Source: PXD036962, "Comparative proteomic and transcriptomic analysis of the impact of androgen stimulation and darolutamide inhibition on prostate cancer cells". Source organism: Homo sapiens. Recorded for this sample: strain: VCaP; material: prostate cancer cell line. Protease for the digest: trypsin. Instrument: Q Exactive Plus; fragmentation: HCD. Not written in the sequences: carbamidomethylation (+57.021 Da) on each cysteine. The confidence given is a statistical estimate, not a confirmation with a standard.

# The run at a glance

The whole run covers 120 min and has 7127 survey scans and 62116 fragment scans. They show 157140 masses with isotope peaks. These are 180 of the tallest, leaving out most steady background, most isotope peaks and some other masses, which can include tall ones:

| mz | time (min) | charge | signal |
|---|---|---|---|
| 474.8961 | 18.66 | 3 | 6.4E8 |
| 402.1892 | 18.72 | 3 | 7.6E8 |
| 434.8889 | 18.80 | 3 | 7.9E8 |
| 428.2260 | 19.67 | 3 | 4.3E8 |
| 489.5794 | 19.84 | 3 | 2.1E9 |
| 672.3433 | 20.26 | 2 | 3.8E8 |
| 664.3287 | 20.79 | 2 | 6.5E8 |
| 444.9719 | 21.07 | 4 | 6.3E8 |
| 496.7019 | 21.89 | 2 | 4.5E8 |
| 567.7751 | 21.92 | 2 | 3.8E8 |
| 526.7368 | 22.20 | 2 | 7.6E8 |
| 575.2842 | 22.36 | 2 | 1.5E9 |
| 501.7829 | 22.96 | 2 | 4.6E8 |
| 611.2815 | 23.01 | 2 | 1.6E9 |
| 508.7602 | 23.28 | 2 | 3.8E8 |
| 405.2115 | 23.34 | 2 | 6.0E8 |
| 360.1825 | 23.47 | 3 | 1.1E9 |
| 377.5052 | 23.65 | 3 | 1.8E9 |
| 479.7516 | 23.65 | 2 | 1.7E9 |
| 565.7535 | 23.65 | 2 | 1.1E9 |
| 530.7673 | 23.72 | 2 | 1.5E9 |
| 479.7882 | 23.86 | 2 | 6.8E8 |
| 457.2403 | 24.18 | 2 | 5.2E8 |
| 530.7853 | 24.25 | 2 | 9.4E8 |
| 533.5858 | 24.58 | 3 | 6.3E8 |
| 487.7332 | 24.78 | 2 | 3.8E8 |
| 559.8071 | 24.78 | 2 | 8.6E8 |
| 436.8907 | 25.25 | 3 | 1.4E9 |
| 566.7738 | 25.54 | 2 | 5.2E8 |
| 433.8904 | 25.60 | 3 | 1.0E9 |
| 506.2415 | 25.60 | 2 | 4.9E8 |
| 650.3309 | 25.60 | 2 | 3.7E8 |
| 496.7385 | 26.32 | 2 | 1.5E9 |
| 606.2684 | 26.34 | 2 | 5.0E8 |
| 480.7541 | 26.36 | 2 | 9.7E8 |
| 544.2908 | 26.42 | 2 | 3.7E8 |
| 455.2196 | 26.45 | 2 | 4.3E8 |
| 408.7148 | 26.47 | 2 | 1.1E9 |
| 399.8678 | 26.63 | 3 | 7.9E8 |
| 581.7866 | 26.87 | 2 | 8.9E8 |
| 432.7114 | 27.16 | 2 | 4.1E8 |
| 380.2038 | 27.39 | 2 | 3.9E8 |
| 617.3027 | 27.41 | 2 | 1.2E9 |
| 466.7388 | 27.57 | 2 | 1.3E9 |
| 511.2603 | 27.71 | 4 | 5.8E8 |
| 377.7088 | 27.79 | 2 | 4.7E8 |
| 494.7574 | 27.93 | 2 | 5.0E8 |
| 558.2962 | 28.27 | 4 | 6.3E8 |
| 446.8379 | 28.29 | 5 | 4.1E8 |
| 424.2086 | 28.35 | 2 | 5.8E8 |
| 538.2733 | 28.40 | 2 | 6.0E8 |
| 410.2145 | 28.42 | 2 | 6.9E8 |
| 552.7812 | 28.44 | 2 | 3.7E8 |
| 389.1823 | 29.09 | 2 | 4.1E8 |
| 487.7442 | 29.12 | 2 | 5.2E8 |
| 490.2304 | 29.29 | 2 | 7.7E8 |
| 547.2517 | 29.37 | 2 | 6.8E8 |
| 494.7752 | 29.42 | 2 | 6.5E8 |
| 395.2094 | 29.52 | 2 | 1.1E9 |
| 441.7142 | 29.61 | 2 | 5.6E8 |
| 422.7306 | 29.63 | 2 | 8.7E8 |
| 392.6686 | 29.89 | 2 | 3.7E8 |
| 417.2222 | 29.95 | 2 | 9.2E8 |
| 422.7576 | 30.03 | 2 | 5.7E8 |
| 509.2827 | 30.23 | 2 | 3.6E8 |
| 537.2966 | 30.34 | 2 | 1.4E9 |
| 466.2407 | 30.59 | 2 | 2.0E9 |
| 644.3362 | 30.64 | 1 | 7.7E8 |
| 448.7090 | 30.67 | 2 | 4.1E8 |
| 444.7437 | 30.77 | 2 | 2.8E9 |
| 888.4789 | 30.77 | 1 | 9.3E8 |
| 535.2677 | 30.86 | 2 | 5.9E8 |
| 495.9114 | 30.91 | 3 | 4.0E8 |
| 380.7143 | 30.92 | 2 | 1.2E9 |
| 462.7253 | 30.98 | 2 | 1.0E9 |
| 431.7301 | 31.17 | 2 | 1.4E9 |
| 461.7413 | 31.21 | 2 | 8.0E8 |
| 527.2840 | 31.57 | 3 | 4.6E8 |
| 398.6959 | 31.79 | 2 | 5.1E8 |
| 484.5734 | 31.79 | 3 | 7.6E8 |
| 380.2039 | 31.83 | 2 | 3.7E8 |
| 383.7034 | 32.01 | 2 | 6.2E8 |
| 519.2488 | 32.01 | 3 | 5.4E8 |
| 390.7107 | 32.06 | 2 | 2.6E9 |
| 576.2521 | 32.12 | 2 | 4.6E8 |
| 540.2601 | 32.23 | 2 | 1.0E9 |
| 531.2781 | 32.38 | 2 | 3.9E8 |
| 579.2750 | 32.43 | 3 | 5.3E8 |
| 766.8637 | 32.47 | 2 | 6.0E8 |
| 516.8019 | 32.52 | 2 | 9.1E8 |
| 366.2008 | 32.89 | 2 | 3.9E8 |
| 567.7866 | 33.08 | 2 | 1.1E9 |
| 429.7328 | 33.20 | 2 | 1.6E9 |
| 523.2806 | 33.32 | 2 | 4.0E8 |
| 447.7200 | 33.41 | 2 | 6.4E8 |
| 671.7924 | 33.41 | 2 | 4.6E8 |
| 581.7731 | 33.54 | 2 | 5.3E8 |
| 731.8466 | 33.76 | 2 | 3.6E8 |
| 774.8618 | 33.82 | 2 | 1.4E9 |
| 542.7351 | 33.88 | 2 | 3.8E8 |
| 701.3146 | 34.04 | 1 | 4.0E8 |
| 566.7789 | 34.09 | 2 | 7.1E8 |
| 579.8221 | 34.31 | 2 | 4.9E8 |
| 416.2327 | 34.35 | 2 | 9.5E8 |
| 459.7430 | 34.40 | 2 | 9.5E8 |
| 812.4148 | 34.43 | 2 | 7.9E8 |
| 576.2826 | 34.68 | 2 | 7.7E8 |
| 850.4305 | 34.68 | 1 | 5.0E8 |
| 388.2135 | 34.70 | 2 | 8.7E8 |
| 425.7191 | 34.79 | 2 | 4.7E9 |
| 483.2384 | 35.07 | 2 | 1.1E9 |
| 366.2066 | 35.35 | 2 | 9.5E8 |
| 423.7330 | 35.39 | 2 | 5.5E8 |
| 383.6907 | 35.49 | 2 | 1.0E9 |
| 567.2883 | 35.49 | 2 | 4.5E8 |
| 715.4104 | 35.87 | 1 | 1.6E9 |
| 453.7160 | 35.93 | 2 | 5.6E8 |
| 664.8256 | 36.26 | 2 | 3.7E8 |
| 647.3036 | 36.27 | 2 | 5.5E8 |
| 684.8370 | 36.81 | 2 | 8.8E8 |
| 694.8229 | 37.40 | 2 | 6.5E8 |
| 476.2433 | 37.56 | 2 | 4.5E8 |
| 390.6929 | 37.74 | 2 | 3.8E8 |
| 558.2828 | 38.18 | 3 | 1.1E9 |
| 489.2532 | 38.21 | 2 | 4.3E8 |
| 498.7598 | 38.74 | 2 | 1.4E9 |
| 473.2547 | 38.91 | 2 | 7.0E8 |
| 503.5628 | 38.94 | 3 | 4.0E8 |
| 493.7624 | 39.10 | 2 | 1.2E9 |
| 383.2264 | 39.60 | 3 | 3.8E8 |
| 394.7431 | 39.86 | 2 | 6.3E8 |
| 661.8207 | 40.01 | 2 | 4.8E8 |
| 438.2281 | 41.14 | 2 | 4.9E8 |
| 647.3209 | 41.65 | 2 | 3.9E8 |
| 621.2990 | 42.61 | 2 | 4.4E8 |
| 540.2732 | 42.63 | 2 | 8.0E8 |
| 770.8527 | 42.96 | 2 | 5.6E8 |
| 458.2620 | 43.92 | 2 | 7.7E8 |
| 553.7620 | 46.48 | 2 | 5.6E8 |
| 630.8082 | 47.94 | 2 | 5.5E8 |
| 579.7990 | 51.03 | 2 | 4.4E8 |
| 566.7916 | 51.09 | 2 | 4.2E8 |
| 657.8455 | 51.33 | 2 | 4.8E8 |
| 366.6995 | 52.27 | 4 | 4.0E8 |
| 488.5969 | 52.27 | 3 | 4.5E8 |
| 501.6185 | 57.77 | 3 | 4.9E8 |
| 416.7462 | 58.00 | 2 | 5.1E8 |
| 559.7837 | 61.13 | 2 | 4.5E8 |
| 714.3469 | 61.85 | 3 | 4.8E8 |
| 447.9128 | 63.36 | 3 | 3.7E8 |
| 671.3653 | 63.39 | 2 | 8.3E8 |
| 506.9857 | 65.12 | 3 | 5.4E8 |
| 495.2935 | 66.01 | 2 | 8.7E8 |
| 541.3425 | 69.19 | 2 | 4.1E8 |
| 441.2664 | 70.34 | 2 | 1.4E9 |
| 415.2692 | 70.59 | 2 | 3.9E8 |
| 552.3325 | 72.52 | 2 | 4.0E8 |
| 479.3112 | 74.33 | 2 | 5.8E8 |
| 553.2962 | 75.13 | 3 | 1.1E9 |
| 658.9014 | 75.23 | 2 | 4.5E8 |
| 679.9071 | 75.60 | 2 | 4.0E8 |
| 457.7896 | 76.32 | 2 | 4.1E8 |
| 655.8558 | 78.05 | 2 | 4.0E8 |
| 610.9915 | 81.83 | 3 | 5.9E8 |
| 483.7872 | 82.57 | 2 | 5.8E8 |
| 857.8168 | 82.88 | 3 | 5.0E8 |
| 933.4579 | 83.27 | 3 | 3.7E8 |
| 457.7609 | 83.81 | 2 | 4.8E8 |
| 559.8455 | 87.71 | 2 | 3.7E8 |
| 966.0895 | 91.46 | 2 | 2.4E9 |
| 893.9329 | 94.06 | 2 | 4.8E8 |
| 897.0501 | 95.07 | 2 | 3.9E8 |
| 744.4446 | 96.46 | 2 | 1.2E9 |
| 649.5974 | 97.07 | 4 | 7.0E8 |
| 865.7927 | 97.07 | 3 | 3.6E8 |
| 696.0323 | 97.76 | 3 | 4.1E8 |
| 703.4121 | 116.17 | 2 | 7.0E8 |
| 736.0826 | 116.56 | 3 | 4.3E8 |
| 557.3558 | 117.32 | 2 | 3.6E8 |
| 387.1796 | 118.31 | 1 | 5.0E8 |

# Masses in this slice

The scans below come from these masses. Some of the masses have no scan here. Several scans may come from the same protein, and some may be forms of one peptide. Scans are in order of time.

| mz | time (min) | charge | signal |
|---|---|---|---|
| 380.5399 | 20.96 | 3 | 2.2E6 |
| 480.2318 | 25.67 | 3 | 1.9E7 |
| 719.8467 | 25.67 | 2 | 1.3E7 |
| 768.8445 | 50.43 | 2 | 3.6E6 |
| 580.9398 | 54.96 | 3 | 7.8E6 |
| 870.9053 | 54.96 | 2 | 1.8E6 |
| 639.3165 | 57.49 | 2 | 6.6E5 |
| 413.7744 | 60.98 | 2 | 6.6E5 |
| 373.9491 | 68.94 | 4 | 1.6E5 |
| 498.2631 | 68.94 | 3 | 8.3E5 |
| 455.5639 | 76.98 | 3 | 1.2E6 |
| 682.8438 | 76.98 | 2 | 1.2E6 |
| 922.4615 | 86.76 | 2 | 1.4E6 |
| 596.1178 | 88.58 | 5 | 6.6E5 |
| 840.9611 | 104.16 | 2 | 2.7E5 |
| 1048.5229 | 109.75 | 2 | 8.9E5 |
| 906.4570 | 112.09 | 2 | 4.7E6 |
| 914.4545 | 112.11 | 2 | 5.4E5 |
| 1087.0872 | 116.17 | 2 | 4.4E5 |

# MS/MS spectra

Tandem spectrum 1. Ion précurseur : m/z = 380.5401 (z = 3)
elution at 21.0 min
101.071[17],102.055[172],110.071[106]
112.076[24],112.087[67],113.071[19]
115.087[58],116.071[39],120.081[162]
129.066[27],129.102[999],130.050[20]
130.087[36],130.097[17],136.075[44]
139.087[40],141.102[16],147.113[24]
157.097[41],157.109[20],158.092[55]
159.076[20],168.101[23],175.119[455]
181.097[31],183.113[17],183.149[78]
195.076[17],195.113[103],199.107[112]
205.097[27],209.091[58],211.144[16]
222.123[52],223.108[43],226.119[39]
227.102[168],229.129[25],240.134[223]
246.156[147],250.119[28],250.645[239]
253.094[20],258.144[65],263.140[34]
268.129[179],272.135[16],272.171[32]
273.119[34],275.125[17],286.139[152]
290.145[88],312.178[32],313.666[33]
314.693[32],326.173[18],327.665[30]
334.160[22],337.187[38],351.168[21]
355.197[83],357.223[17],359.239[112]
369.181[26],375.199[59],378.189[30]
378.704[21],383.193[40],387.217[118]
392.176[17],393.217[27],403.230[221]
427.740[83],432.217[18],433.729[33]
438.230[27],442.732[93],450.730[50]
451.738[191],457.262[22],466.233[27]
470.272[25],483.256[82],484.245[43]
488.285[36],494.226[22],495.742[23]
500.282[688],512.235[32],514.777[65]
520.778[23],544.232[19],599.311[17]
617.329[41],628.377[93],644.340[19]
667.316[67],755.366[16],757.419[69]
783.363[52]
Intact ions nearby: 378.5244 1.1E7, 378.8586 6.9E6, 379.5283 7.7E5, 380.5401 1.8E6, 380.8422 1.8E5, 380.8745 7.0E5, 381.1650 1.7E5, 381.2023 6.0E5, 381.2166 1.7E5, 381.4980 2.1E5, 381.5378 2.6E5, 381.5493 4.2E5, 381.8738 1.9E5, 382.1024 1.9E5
Marked peaks: {"175.119": "y1 +R", "290.145": "y2 +D", "403.230": "y3 +I", "500.282": "y4 +P", "250.645": "y4 2+", "628.377": "y5 +K", "314.693": "y5 2+", "757.419": "y6 +E", "427.740": "y7 2+ +P", "157.097": "b1 +(fo)-K", "286.139": "b2 +E", "383.193": "b3 +P", "512.235": "b4 +E", "157.109": "y1-H2O", "158.092": "y1-NH3", "272.135": "y2-H2O", "273.119": "y2-NH3", "268.129": "b2-H2O", "494.226": "b4-H2O", "129.102": "a1", "258.144": "a2", "355.197": "a3", "183.149": "internal PI-CO", "199.107": "internal EP-CO", "209.091": "internal EP-H2O", "211.144": "internal PI", "227.102": "internal EP", "326.173": "internal PID", "102.055": "E immonium", "112.087": "R-NH3 immonium"}
Call: (fo)-KEPEKPIDR [about even, 55%]

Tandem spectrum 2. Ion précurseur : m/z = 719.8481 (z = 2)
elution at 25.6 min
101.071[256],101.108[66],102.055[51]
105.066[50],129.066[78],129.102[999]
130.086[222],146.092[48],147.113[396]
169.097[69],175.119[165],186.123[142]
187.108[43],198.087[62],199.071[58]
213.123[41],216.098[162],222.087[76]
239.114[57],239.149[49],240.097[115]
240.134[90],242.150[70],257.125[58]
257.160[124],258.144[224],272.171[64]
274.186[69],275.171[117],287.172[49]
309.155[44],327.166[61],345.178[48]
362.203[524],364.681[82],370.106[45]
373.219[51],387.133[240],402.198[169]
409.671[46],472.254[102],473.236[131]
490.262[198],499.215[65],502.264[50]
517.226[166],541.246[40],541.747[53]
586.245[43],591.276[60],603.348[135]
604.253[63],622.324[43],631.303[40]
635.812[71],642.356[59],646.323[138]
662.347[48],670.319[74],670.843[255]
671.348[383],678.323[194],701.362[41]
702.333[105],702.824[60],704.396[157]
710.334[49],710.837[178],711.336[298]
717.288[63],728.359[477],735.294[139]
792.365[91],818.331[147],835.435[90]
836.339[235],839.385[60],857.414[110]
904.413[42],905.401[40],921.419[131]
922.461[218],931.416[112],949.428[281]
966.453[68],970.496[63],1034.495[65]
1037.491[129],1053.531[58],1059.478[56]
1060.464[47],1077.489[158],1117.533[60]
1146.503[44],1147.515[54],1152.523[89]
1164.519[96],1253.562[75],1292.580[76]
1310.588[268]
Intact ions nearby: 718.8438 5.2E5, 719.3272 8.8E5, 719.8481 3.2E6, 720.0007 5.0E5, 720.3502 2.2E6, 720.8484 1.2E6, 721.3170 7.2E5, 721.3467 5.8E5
Marked peaks: {"147.113": "y1 +K", "275.171": "y2 +Q", "362.203": "y3 +S", "490.262": "y4 +Q", "603.348": "y5 +L", "704.396": "y6 +T", "835.435": "y7 +M", "922.461": "y8 +S", "1037.491": "y9 +D", "1152.523": "y10 +D", "1253.562": "y11 +T", "1310.588": "y12 +G", "186.123": "b2 +KG", "287.172": "b3 +T", "402.198": "b4 +D", "517.226": "b5 +D", "604.253": "b6 +S", "735.294": "b7 +M", "836.339": "b8 +T", "949.428": "b9 +L", "1077.489": "b10 +Q", "1164.519": "b11 +S", "1292.580": "b12 +Q", "129.102": "y1-H2O", "130.086": "y1-NH3", "257.160": "y2-H2O", "258.144": "y2-NH3", "345.178": "y3-NH3", "472.254": "y4-H2O", "473.236": "y4-NH3", "169.097": "b2-NH3", "499.215": "b5-H2O", "586.245": "b6-H2O", "717.288": "b7-H2O", "818.331": "b8-H2O", "409.671": "b8-H2O 2+", "931.416": "b9-H2O", "1059.478": "b10-H2O", "1060.464": "b10-NH3", "1146.503": "b11-H2O", "101.108": "a1", "710.837": "precursor-H2O 2+", "711.336": "precursor-NH3 2+", "198.087": "internal QS-H2O", "216.098": "internal QS", "242.150": "internal LQ", "101.071": "Q immonium", "1147.515": "b11-H2O M+1"}
Call: KGTDDSMTLQSQK [almost certain, 99%]

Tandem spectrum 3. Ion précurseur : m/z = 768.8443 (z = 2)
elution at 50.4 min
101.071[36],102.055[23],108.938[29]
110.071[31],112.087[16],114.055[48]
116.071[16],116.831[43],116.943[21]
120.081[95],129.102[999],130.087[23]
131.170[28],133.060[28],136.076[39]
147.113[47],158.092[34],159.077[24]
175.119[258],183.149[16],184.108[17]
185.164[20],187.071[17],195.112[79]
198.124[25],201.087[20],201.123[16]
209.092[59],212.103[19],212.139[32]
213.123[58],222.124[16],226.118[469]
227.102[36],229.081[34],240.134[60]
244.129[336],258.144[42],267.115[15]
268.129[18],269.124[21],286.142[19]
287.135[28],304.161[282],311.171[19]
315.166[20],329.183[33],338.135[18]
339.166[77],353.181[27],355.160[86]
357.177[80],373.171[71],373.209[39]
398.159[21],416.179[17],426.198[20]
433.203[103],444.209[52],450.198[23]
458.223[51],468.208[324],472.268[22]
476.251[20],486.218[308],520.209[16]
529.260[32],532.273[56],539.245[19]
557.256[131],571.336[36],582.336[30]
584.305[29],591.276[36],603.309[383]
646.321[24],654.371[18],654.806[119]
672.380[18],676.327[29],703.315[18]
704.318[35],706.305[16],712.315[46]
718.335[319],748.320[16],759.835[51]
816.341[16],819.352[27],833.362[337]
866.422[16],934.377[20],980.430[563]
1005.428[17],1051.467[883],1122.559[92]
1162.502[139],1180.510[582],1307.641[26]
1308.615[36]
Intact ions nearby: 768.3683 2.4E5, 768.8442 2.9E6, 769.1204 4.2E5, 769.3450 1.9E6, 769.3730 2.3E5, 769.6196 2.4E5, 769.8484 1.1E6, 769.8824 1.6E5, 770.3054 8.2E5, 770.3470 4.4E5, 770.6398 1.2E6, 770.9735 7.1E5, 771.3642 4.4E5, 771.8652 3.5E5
Marked peaks: {"175.119": "y1 +R", "304.161": "y2 +E", "433.203": "y3 +E", "532.273": "y4 +V", "603.309": "y5 +A", "718.335": "y6 +D", "833.362": "y7 +D", "980.430": "y8 +F", "1051.467": "y9 +A", "1180.510": "y10 +E", "1308.615": "y11 +K", "654.806": "y11 2+", "712.315": "y12 2+ +D", "114.055": "b1 +(ac)-A", "229.081": "b2 +D", "357.177": "b3 +K", "486.218": "b4 +E", "557.256": "b5 +A", "704.318": "b6 +F", "819.352": "b7 +D", "934.377": "b8 +D", "158.092": "y1-NH3", "287.135": "y2-NH3", "416.179": "y3-NH3", "816.341": "y7-NH3", "1162.502": "y10-H2O", "703.315": "y12-H2O 2+", "339.166": "b3-H2O", "468.208": "b4-H2O", "539.245": "b5-H2O", "201.087": "a2", "329.183": "a3", "458.223": "a4", "529.260": "a5", "676.327": "a6", "759.835": "precursor-H2O 2+", "159.077": "internal DA-CO", "187.071": "internal DA", "240.134": "internal KE-H2O", "244.129": "internal DK", "258.144": "internal KE", "286.142": "internal DAV", "355.160": "internal DKE-H2O", "373.171": "internal DKE", "444.209": "internal DKEA", "476.251": "internal KEAF", "102.055": "E immonium", "112.087": "R-NH3 immonium", "120.081": "F immonium"}
Call: (ac)-ADKEAFDDAVEER [almost certain, 99%]

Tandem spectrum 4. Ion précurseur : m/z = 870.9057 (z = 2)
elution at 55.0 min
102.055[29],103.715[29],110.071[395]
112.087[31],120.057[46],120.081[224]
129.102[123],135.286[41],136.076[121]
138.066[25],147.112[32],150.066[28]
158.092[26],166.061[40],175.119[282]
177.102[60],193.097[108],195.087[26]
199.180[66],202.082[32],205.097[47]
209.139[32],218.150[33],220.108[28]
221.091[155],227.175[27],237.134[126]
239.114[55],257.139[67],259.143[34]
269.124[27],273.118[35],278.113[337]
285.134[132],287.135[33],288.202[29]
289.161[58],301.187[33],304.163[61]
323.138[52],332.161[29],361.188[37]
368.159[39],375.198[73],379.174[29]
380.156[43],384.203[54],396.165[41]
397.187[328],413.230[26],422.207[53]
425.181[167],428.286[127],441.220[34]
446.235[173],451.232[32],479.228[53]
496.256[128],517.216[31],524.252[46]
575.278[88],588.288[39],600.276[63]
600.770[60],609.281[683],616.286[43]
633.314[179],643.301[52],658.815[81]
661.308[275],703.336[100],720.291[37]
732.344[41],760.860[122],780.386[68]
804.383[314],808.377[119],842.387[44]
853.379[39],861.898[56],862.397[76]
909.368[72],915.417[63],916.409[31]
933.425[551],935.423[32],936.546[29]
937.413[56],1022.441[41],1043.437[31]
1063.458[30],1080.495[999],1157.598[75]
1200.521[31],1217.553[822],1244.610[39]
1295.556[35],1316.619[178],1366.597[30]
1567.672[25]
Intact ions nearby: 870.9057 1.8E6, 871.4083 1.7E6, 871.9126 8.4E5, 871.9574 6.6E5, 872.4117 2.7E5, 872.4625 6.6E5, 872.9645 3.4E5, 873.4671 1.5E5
Marked peaks: {"175.119": "y1 +R", "304.163": "y2 +E", "375.198": "y3 +A", "446.235": "y4 +A", "575.278": "y5 +E", "703.336": "y6 +Q", "804.383": "y7 +T", "933.425": "y8 +E", "1080.495": "y9 +F", "1217.553": "y10 +H", "609.281": "y10 2+", "1316.619": "y11 +V", "658.815": "y11 2+", "732.344": "y12 2+ +F", "760.860": "y13 2+ +G", "842.387": "y14 2+ +Y", "221.091": "b2 +GY", "278.113": "b3 +G", "425.181": "b4 +F", "524.252": "b5 +V", "661.308": "b6 +H", "808.377": "b7 +F", "937.413": "b8 +E", "1295.556": "b11 +TQE", "1366.597": "b12 +A", "158.092": "y1-NH3", "287.135": "y2-NH3", "915.417": "y8-H2O", "1063.458": "y9-NH3", "1200.521": "y10-NH3", "600.276": "y10-H2O 2+", "600.770": "y10-NH3 2+", "643.301": "b6-H2O", "193.097": "a2", "397.187": "a4", "496.256": "a5", "633.314": "a6", "780.386": "a7", "861.898": "precursor-H2O 2+", "177.102": "internal GF-CO", "205.097": "internal GF", "209.139": "internal VH-CO", "237.134": "internal VH", "257.139": "internal HF-CO", "285.134": "internal HF", "368.159": "internal YGF", "384.203": "internal FVH", "102.055": "E immonium", "110.071": "H immonium", "112.087": "R-NH3 immonium", "120.081": "F immonium", "136.076": "Y immonium", "862.397": "precursor-H2O 2+ M+1"}
Call: GYGFVHFETQEAAER [almost certain, 99%]

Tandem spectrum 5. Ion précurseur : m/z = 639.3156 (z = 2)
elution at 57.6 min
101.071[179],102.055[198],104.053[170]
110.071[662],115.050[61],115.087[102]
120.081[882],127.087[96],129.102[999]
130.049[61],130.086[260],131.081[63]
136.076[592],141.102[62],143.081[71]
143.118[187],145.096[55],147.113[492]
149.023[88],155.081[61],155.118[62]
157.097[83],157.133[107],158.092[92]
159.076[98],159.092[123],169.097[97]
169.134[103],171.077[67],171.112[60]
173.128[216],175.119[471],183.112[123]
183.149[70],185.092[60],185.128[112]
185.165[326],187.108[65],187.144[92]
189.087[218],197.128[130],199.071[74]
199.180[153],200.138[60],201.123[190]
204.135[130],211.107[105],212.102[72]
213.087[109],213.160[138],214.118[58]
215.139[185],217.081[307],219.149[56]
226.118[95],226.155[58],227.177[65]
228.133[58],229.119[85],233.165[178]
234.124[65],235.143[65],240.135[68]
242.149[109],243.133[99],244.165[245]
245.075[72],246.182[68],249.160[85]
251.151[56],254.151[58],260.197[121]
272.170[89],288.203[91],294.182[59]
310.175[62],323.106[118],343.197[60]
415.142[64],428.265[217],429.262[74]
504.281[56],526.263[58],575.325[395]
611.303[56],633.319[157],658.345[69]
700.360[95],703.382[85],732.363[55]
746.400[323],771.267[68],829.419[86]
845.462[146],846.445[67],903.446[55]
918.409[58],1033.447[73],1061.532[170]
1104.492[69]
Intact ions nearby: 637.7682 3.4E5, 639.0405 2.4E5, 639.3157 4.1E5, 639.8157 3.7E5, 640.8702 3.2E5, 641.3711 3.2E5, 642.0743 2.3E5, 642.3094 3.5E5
Marked peaks: {"175.119": "y1 +R", "504.281": "y4 +EIS", "633.319": "y5 +E", "746.400": "y6 +L", "845.462": "y7 +V", "1061.532": "y9 +SE", "217.081": "b2 +SE", "158.092": "y1-NH3", "199.071": "b2-H2O", "415.142": "b4-H2O", "189.087": "a2", "102.055": "E immonium"}
Call: SESEVLEEISR [highly likely, 90%]

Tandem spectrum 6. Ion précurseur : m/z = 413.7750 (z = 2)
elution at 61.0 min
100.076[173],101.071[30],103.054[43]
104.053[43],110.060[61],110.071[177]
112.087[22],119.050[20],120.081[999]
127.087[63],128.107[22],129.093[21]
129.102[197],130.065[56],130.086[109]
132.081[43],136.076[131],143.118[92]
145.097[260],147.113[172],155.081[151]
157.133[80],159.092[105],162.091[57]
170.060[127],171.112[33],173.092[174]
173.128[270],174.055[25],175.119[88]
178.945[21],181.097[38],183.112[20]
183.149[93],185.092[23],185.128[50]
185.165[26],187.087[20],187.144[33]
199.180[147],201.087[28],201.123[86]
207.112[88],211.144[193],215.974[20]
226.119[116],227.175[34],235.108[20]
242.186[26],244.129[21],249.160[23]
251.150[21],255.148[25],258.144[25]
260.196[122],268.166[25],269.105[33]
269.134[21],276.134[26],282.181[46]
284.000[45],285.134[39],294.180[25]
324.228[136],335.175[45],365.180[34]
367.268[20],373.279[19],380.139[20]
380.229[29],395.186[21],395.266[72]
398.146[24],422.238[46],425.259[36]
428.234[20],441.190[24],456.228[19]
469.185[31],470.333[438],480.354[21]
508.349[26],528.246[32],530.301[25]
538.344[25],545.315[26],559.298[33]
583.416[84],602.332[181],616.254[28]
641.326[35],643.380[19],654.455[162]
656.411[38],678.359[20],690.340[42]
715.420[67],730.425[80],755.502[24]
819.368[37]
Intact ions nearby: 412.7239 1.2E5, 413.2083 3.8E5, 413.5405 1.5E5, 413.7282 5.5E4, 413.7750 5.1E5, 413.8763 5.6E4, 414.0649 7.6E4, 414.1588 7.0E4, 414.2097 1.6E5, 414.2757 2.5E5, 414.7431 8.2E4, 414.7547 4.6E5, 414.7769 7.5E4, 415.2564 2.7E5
Marked peaks: {"147.113": "y1 +K", "260.196": "y2 +L", "373.279": "y3 +L", "470.333": "y4 +P", "583.416": "y5 +L", "654.455": "y6 +A", "755.502": "y7 +T", "173.092": "b2 +AT", "244.129": "b3 +A", "129.102": "y1-H2O", "130.086": "y1-NH3", "242.186": "y2-H2O", "155.081": "b2-H2O", "226.119": "b3-H2O", "145.097": "a2", "282.181": "internal ALP", "324.228": "internal LPL", "395.266": "internal ALPL"}
Call: ATALPLLK [almost certain, 99%]

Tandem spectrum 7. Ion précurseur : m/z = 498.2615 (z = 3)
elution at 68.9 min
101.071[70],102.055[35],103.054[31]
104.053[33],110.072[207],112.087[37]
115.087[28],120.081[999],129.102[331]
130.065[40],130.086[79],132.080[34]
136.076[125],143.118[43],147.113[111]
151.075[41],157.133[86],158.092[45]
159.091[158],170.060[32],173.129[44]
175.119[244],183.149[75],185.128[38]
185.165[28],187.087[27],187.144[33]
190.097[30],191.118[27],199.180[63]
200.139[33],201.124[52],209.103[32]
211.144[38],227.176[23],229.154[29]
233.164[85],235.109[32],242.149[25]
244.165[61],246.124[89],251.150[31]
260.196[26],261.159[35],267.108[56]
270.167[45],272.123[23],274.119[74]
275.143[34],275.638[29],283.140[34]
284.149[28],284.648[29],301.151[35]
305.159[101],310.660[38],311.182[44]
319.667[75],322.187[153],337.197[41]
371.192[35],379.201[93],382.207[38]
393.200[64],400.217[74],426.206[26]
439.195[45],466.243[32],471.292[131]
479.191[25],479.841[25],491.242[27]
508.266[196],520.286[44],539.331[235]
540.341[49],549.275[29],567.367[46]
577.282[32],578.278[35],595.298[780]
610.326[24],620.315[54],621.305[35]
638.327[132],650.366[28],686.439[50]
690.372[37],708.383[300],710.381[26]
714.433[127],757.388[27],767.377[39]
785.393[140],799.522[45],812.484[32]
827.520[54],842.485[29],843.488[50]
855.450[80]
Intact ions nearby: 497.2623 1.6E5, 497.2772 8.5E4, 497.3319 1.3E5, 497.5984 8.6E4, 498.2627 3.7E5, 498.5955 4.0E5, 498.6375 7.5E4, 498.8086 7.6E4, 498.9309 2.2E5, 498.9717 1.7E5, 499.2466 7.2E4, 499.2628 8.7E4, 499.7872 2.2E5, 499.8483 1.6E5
Marked peaks: {"175.119": "y1 +R", "322.187": "y2 +F", "508.266": "y3 +W", "595.298": "y4 +S", "708.383": "y5 +L", "855.450": "y6 +F", "200.139": "b2 +KA", "337.197": "b3 +H", "466.243": "b4 +E", "284.149": "b5 2+ +T", "638.327": "b6 +A", "319.667": "b6 2+", "785.393": "b7 +F", "393.200": "b7 2+", "158.092": "y1-NH3", "305.159": "y2-NH3", "491.242": "y3-NH3", "246.124": "y3-NH3 2+", "577.282": "y4-H2O", "690.372": "y5-H2O", "549.275": "b5-H2O", "275.143": "b5-H2O 2+", "275.638": "b5-NH3 2+", "620.315": "b6-H2O", "310.660": "b6-H2O 2+", "767.377": "b7-H2O", "610.326": "a6", "173.129": "internal LS-CO", "201.124": "internal LS", "209.103": "internal AH", "233.164": "internal FL-CO", "261.159": "internal FL", "267.108": "internal HE", "274.119": "internal SW", "439.195": "internal AHET", "102.055": "E immonium", "110.072": "H immonium", "112.087": "R-NH3 immonium", "120.081": "F immonium", "159.091": "W immonium"}
Call: KAHETAFLSWFR [almost certain, 99%]

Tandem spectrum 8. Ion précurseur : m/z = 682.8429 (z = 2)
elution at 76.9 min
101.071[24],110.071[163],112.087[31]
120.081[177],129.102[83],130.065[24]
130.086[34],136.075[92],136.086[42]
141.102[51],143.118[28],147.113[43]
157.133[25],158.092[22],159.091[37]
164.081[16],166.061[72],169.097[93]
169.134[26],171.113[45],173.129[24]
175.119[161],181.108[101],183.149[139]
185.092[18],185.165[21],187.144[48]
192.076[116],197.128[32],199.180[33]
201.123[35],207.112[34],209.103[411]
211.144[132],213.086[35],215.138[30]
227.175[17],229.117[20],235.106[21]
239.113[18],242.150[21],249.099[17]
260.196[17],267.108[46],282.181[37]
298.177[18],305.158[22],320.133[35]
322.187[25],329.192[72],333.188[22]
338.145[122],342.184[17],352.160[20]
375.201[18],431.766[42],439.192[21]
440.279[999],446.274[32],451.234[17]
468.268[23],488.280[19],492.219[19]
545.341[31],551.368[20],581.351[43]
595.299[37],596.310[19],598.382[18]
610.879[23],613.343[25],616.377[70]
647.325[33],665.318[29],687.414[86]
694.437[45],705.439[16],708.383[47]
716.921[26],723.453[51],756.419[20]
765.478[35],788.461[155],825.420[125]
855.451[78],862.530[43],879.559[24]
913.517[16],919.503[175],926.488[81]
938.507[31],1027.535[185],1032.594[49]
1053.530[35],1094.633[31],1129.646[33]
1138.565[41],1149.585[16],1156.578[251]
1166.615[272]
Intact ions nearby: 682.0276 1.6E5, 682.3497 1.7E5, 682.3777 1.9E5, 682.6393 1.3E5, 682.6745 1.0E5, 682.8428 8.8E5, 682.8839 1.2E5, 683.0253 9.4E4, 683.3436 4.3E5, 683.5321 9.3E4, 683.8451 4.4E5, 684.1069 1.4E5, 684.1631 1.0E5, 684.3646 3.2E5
Relative to scan 7, the neutral mass is about 128.09 Da lighter. The peaks in common include scan 7's y1, y2, y4, y5 and y6. Moved by the same mass: that scan's b3 to 209.103 (b2 here), b4 to 338.145 (b3 here).
Marked peaks: {"175.119": "y1 +R", "322.187": "y2 +F", "595.299": "y4 +SW", "708.383": "y5 +L", "855.451": "y6 +F", "926.488": "y7 +A", "1027.535": "y8 +T", "1156.578": "y9 +E", "647.325": "y10 2+ +H", "209.103": "b2 +AH", "338.145": "b3 +E", "439.192": "b4 +T", "158.092": "y1-NH3", "305.158": "y2-NH3", "1138.565": "y9-H2O", "320.133": "b3-H2O", "492.219": "b5-H2O", "181.108": "a2", "110.071": "H immonium", "112.087": "R-NH3 immonium", "120.081": "F immonium", "159.091": "W immonium"}
Call: AHETAFLSWFR [almost certain, 99%]
Likely interfering peptide: FSPLMTAAVLGTR, 2+, precursor 682.38. Ions: b2 235.106, y3 333.188, y4 446.274, y5 545.341, y6 616.377, y7 687.414, y8 788.461, y9 919.503, y11 1129.646

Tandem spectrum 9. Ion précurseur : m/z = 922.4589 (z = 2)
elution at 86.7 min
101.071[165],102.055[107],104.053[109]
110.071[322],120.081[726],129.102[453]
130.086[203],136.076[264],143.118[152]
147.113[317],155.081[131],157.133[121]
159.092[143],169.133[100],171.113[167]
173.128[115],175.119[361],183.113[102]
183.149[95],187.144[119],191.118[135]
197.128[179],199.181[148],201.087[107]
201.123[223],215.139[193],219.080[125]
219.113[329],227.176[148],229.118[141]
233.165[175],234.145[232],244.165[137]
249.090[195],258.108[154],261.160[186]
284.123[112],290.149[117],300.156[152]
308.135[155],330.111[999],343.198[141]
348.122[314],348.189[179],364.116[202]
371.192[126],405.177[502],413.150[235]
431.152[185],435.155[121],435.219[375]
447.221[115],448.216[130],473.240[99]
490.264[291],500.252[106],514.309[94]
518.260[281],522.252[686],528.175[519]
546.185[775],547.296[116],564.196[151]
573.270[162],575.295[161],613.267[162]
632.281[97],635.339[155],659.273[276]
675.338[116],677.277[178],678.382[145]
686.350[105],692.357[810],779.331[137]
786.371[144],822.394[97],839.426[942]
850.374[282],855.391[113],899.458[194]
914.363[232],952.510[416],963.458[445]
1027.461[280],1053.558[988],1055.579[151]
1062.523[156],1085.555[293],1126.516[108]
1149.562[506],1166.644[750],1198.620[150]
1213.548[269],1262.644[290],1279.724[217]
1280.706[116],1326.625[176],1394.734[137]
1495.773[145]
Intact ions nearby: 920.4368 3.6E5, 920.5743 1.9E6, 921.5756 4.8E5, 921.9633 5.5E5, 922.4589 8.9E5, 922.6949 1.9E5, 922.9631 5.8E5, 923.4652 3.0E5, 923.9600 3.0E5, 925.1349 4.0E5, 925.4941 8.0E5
Marked peaks: {"175.119": "y1 +R", "448.216": "y4 +SGE", "914.363": "y8", "1027.461": "y9 +L", "1126.516": "y10 +V", "1213.548": "y11 +S", "1326.625": "y12 +I", "219.113": "b2 +FA", "290.149": "b3 +A", "405.177": "b4 +D", "518.260": "b5 +I", "779.331": "y7-CH4SO", "850.374": "y8-CH4SO", "963.458": "y9-CH4SO", "1062.523": "y10-CH4SO", "1149.562": "y11-CH4SO", "1262.644": "y12-CH4SO", "500.252": "b5-H2O", "191.118": "a2", "490.264": "a5", "102.055": "E immonium", "104.053": "M immonium", "120.081": "F immonium"}
Call: FAADIISVLAM(ox)TM(ox)SGER [highly likely, 90%]
Likely interfering peptide: EAM(ox)TDIITLFGLSSNSK, 2+, precursor 921.96. Ions: y1 147.113, b2 201.087, y2 234.145, b3 348.122, y3 348.189, y4 435.219, y5 522.252, b5 564.196, y6 635.339, b6 677.277, y7 692.357, y8 839.426, y9 952.510, y10 1053.558, y11 1166.644, y12 1279.724

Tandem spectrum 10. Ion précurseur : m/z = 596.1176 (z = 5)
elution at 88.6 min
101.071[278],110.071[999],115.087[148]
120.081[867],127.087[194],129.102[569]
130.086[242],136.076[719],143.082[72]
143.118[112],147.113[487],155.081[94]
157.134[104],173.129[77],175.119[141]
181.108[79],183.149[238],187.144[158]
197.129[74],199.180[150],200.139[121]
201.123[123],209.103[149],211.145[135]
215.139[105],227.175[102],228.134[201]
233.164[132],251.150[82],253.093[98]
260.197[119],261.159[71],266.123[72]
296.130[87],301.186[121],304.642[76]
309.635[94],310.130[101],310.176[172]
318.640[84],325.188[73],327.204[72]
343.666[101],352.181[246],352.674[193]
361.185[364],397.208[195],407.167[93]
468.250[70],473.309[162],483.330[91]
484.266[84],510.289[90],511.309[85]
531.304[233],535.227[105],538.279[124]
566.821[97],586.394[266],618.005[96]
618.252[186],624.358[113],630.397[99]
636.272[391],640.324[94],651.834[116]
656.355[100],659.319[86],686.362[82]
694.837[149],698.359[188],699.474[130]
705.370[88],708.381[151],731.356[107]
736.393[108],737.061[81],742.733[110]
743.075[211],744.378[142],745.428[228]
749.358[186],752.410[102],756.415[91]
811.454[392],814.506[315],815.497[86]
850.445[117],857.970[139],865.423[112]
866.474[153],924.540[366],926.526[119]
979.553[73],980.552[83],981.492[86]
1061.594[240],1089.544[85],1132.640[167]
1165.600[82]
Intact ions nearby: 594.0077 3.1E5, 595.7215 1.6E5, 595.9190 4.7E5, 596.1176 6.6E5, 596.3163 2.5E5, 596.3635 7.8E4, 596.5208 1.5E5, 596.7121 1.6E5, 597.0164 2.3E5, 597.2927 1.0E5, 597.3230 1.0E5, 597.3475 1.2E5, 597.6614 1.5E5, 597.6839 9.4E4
Marked peaks: {"147.113": "y1 +K", "310.176": "y2 +Y", "397.208": "y3 +S", "510.289": "y4 +L", "811.454": "y7 +LTS", "924.540": "y8 +L", "1061.594": "y9 +H", "531.304": "y9 2+", "1132.640": "y10 +A", "566.821": "y10 2+", "857.970": "y16 2+", "618.005": "y17 3+ +H", "742.733": "y20 3+ +LFN", "155.081": "b2 +GP", "407.167": "b4 +DH", "535.227": "b5 +Q", "636.272": "b6 +T", "318.640": "b6 2+", "749.358": "b7 +I", "659.319": "b12 2+", "694.837": "b13 2+ +A", "744.378": "b14 2+ +V", "865.423": "b16 2+ +QN", "129.102": "y1-H2O", "130.086": "y1-NH3", "309.635": "b6-H2O 2+", "310.130": "b6-NH3 2+", "731.356": "b7-H2O", "127.087": "a2", "173.129": "internal SL-CO", "181.108": "internal AH-CO", "187.144": "internal TI-CO", "197.129": "internal TI-H2O", "199.180": "internal IL-CO", "200.139": "internal VQ-CO", "201.123": "internal SL", "209.103": "internal AH", "215.139": "internal TI", "227.175": "internal IL", "228.134": "internal VQ", "233.164": "internal LF-CO", "251.150": "internal HL", "253.093": "internal DH", "261.159": "internal LF", "266.123": "internal HQ", "101.071": "Q immonium", "110.071": "H immonium", "120.081": "F immonium", "136.076": "Y immonium"}
Call: GPDHQTILFNHGAVQNIAHLLTSLSYK via the M+2 peak [almost certain, 99%]

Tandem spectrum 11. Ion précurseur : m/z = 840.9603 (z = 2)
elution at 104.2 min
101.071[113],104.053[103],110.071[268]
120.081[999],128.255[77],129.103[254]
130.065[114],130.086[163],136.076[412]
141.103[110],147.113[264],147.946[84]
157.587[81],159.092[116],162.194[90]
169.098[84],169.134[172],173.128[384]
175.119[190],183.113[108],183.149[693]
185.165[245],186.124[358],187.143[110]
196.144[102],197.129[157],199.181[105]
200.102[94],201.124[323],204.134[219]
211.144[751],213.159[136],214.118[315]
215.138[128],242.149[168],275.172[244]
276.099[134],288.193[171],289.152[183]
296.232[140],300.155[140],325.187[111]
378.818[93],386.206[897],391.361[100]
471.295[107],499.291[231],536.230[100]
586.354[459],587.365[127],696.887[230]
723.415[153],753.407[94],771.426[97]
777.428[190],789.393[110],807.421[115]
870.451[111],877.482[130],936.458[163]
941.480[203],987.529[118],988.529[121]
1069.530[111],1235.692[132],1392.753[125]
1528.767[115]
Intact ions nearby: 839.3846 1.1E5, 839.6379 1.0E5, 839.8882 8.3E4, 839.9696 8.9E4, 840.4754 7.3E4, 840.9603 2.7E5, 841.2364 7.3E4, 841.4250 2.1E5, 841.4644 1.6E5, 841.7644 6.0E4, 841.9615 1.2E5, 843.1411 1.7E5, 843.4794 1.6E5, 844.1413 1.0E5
Marked peaks: {"147.113": "y1 +K", "204.134": "y2 +G", "275.172": "y3 +A", "586.354": "y6 +PTL", "723.415": "y7 +H", "870.451": "y8 +M(ox)", "941.480": "y9 +A", "1392.753": "y13", "696.887": "y13 2+", "289.152": "b2 +(fo)-LF", "386.206": "b3 +P", "499.291": "b4 +L", "129.103": "y1-H2O", "130.086": "y1-NH3", "186.124": "y2-H2O", "471.295": "y5-H2O", "877.482": "y9-CH4SO", "242.149": "internal LAG", "101.071": "Q immonium", "104.053": "M immonium", "110.071": "H immonium", "120.081": "F immonium"}
Call: (fo)-LFPLIQAM(ox)HPTLAGK [highly likely, 90%]

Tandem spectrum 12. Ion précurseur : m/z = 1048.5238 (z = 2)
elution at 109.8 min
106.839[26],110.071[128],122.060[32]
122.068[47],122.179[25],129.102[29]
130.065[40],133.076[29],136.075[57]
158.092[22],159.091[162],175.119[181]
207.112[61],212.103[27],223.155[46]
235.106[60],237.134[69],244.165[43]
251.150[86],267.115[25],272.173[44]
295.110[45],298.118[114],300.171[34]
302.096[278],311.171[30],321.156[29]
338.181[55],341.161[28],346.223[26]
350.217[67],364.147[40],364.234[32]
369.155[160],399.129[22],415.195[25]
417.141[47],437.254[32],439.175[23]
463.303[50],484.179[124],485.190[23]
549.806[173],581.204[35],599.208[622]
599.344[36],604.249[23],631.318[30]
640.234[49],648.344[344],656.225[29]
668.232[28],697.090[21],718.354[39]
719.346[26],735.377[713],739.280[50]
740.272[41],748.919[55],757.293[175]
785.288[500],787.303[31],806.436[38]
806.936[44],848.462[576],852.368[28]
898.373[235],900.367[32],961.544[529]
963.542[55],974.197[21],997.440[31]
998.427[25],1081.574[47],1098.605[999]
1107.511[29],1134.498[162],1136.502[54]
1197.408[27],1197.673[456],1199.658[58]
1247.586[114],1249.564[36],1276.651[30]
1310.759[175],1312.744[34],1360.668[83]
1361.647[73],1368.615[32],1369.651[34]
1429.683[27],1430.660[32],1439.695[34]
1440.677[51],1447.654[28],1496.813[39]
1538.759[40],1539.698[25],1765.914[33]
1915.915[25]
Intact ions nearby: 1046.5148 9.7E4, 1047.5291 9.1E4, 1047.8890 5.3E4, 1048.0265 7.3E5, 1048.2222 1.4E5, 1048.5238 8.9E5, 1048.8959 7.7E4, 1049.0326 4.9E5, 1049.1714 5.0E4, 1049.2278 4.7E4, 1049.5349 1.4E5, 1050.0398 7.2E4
Marked peaks: no assignments
Call: no peptide assigned

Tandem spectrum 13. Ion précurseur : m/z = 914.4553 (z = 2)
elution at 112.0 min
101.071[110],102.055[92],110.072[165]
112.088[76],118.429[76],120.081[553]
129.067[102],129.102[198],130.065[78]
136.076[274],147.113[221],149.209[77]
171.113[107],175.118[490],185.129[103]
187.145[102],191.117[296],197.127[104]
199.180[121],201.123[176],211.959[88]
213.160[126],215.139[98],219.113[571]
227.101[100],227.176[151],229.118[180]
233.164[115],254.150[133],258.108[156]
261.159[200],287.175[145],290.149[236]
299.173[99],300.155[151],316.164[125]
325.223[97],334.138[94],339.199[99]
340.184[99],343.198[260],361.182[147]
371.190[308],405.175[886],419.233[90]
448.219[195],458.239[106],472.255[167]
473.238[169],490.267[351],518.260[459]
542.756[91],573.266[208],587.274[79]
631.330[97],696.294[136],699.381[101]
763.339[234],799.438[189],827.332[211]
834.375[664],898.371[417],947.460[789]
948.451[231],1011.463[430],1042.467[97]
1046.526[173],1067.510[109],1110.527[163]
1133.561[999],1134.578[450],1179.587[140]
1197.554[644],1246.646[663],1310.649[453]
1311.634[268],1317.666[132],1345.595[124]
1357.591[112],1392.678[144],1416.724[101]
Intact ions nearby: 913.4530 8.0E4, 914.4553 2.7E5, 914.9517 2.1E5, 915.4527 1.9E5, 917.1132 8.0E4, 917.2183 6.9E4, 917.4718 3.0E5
Against scan 9, the neutral mass is about 16.01 Da lighter. Shared peaks include that scan's b2, b3, b4, b5, y1 and y4. Shifted by that mass: that scan's y8 to 898.371, y9 to 1011.463, y10 to 1110.527, y11 to 1197.554.
Marked peaks: {"175.118": "y1 +R", "361.182": "y3 +GE", "448.219": "y4 +S", "696.294": "y6 +TM(ox)", "827.332": "y7 +M", "898.371": "y8 +A", "1011.463": "y9 +L", "1110.527": "y10 +V", "1197.554": "y11 +S", "1310.649": "y12 +I", "219.113": "b2 +FA", "290.149": "b3 +A", "405.175": "b4 +D", "518.260": "b5 +I", "763.339": "y7-CH4SO", "834.375": "y8-CH4SO", "947.460": "y9-CH4SO", "1046.526": "y10-CH4SO", "1133.561": "y11-CH4SO", "1246.646": "y12-CH4SO", "799.438": "b8-H2O", "191.117": "a2", "490.267": "a5", "258.108": "internal AAD", "300.155": "internal ADI", "371.190": "internal AADI", "102.055": "E immonium", "112.088": "R-NH3 immonium", "120.081": "F immonium"}
Call: FAADIISVLAMTM(ox)SGER [highly likely, 95%]

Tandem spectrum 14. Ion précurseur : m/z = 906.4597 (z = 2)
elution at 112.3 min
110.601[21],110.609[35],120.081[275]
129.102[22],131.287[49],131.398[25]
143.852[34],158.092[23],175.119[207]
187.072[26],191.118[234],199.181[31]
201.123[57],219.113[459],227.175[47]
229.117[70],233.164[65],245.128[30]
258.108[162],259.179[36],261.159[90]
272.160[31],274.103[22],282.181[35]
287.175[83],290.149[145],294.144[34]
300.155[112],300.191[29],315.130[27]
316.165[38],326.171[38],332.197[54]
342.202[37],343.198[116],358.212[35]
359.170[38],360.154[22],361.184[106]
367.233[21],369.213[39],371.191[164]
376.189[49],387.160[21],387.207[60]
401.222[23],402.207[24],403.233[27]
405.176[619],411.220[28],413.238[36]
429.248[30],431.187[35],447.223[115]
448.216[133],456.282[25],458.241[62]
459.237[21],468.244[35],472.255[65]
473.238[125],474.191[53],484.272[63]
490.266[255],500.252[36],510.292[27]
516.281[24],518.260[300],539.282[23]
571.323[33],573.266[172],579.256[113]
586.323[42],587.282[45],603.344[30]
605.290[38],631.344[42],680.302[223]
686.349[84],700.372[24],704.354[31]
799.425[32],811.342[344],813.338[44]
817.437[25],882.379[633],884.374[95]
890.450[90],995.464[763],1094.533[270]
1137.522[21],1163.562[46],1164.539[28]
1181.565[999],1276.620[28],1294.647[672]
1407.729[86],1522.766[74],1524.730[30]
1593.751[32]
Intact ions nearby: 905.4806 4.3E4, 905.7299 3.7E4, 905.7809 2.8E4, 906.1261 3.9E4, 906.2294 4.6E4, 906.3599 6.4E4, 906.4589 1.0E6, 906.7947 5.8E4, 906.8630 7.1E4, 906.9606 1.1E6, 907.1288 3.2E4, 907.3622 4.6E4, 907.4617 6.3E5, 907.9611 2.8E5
Compared with scan 13, this peptide measures about 15.99 Da lighter. Recurring here: scan 13's b2, b3, b4, b5, y1, y3 and y4. Shifted by that mass: that scan's y6 to 680.302, y7 to 811.342, y8 to 882.379, y9 to 995.464, y10 to 1094.533.
Marked peaks: {"175.119": "y1 +R", "361.184": "y3 +GE", "448.216": "y4 +S", "579.256": "y5 +M", "680.302": "y6 +T", "811.342": "y7 +M", "882.379": "y8 +A", "995.464": "y9 +L", "1094.533": "y10 +V", "1181.565": "y11 +S", "1294.647": "y12 +I", "1407.729": "y13 +I", "1522.766": "y14 +D", "219.113": "b2 +FA", "290.149": "b3 +A", "405.176": "b4 +D", "518.260": "b5 +I", "631.344": "b6 +I", "817.437": "b8 +SV", "158.092": "y1-NH3", "431.187": "y4-NH3", "1163.562": "y11-H2O", "1164.539": "y11-NH3", "500.252": "b5-H2O", "700.372": "b7-H2O", "191.118": "a2", "490.266": "a5", "187.072": "internal AD", "199.181": "internal II-CO", "201.123": "internal IS", "227.175": "internal II", "229.117": "internal DI", "258.108": "internal AAD", "274.103": "internal SGE", "282.181": "internal ISV-H2O", "300.155": "internal ADI", "300.191": "internal ISV", "342.202": "internal DII", "371.191": "internal AADI", "413.238": "internal ADII", "120.081": "F immonium"}
Call: FAADIISVLAMTMSGER [almost certain, 99%]

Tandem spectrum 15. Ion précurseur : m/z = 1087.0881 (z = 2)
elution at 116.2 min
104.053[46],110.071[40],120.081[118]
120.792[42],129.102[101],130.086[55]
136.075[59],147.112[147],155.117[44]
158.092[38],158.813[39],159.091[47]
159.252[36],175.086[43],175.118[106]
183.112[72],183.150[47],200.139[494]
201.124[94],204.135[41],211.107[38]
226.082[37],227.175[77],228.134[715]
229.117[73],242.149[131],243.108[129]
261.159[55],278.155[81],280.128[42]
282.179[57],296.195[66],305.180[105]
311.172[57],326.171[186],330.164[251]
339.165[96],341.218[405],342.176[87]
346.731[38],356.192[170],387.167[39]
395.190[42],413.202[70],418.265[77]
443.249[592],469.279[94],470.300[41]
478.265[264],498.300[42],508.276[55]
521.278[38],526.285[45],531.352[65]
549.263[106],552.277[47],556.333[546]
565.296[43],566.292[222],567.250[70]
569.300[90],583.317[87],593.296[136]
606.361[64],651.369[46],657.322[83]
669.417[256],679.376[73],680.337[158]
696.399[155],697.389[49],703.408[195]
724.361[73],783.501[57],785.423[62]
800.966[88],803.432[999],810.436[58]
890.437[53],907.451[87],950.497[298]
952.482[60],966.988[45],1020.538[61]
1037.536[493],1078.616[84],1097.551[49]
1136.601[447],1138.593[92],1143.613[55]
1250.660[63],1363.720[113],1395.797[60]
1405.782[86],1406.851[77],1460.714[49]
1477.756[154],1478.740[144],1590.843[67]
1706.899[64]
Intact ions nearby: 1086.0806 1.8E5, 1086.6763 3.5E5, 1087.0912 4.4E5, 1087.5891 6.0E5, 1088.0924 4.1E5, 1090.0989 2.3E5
Marked peaks: {"147.112": "y1 +K", "278.155": "y2 +M", "478.265": "y4 +SL", "593.296": "y5 +D", "803.432": "y7 +PL", "950.497": "y8 +F", "1037.536": "y9 +S", "1136.601": "y10 +V", "1363.720": "y12 +NI", "1477.756": "y13 +N", "1590.843": "y14 +L", "228.134": "b2 +NL", "341.218": "b3 +I", "469.279": "b4 +Q", "583.317": "b5 +N", "696.399": "b6 +L", "810.436": "b7 +N", "129.102": "y1-H2O", "130.086": "y1-NH3", "785.423": "y7-H2O", "211.107": "b2-NH3", "566.292": "b5-NH3", "679.376": "b6-NH3", "907.451": "b8-NH3", "1020.538": "b9-NH3", "200.139": "a2", "183.112": "internal SL-H2O", "201.124": "internal SL", "227.175": "internal LI", "229.117": "internal LD", "242.149": "internal IQ", "243.108": "internal QN", "326.171": "internal PLD", "342.176": "internal NLN", "356.192": "internal IQN", "413.202": "internal PLDS", "526.285": "internal PLDSL", "657.322": "internal PLDSLM", "104.053": "M immonium", "120.081": "F immonium"}
Call: NLIQNLNNIVSFPLDSLMK [almost certain, 99%]

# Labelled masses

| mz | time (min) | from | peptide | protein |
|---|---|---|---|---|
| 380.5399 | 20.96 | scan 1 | (fo)-KEPEKPIDR (uncertain) | SAP18, if the peptide is right |
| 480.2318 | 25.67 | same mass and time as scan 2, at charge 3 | KGTDDSMTLQSQK | SAP18 |
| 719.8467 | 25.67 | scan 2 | KGTDDSMTLQSQK | SAP18 |
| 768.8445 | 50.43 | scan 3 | (ac)-ADKEAFDDAVEER | a variant or close relative of RBBP4 |
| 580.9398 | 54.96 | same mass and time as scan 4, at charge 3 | GYGFVHFETQEAAER | PABPC1 |
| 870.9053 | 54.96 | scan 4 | GYGFVHFETQEAAER | PABPC1 |
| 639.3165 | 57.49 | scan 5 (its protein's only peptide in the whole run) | SESEVLEEISR | KDM6B (rests on one peptide) |
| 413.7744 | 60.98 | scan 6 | ATALPLLK | RCL1 |
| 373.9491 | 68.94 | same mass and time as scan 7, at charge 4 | KAHETAFLSWFR | TMEM160 |
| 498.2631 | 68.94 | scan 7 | KAHETAFLSWFR | TMEM160 |
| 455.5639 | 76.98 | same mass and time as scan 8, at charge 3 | AHETAFLSWFR | TMEM160 |
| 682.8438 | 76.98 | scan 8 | AHETAFLSWFR | TMEM160 |
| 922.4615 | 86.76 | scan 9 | FAADIISVLAM(ox)TM(ox)SGER | PSMD2 |
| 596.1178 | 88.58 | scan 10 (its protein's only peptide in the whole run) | GPDHQTILFNHGAVQNIAHLLTSLSYK via the M+2 peak | ARMC8 (rests on one peptide) |
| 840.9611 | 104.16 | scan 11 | (fo)-LFPLIQAM(ox)HPTLAGK | PABPC1 (or a close relative) |
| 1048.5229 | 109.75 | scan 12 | unassigned | - |
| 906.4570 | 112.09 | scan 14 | FAADIISVLAMTMSGER | PSMD2 |
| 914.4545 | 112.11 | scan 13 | FAADIISVLAMTM(ox)SGER | PSMD2 |
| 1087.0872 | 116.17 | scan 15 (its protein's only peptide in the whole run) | NLIQNLNNIVSFPLDSLMK | ASAP3 (rests on one peptide) |

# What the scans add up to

- Scans 4 and 11: 2 peptides of Polyadenylate-binding protein 1 (PABPC1, P11940). These scans cover residues 139-153 and 566-580 of its 636 residues. 1 of the peptides could also come from a close relative.
- Scans 7 and 8: 2 peptides of Transmembrane protein 160 (TMEM160, Q9NX00). These scans cover residues 65-76 of its 188 residues.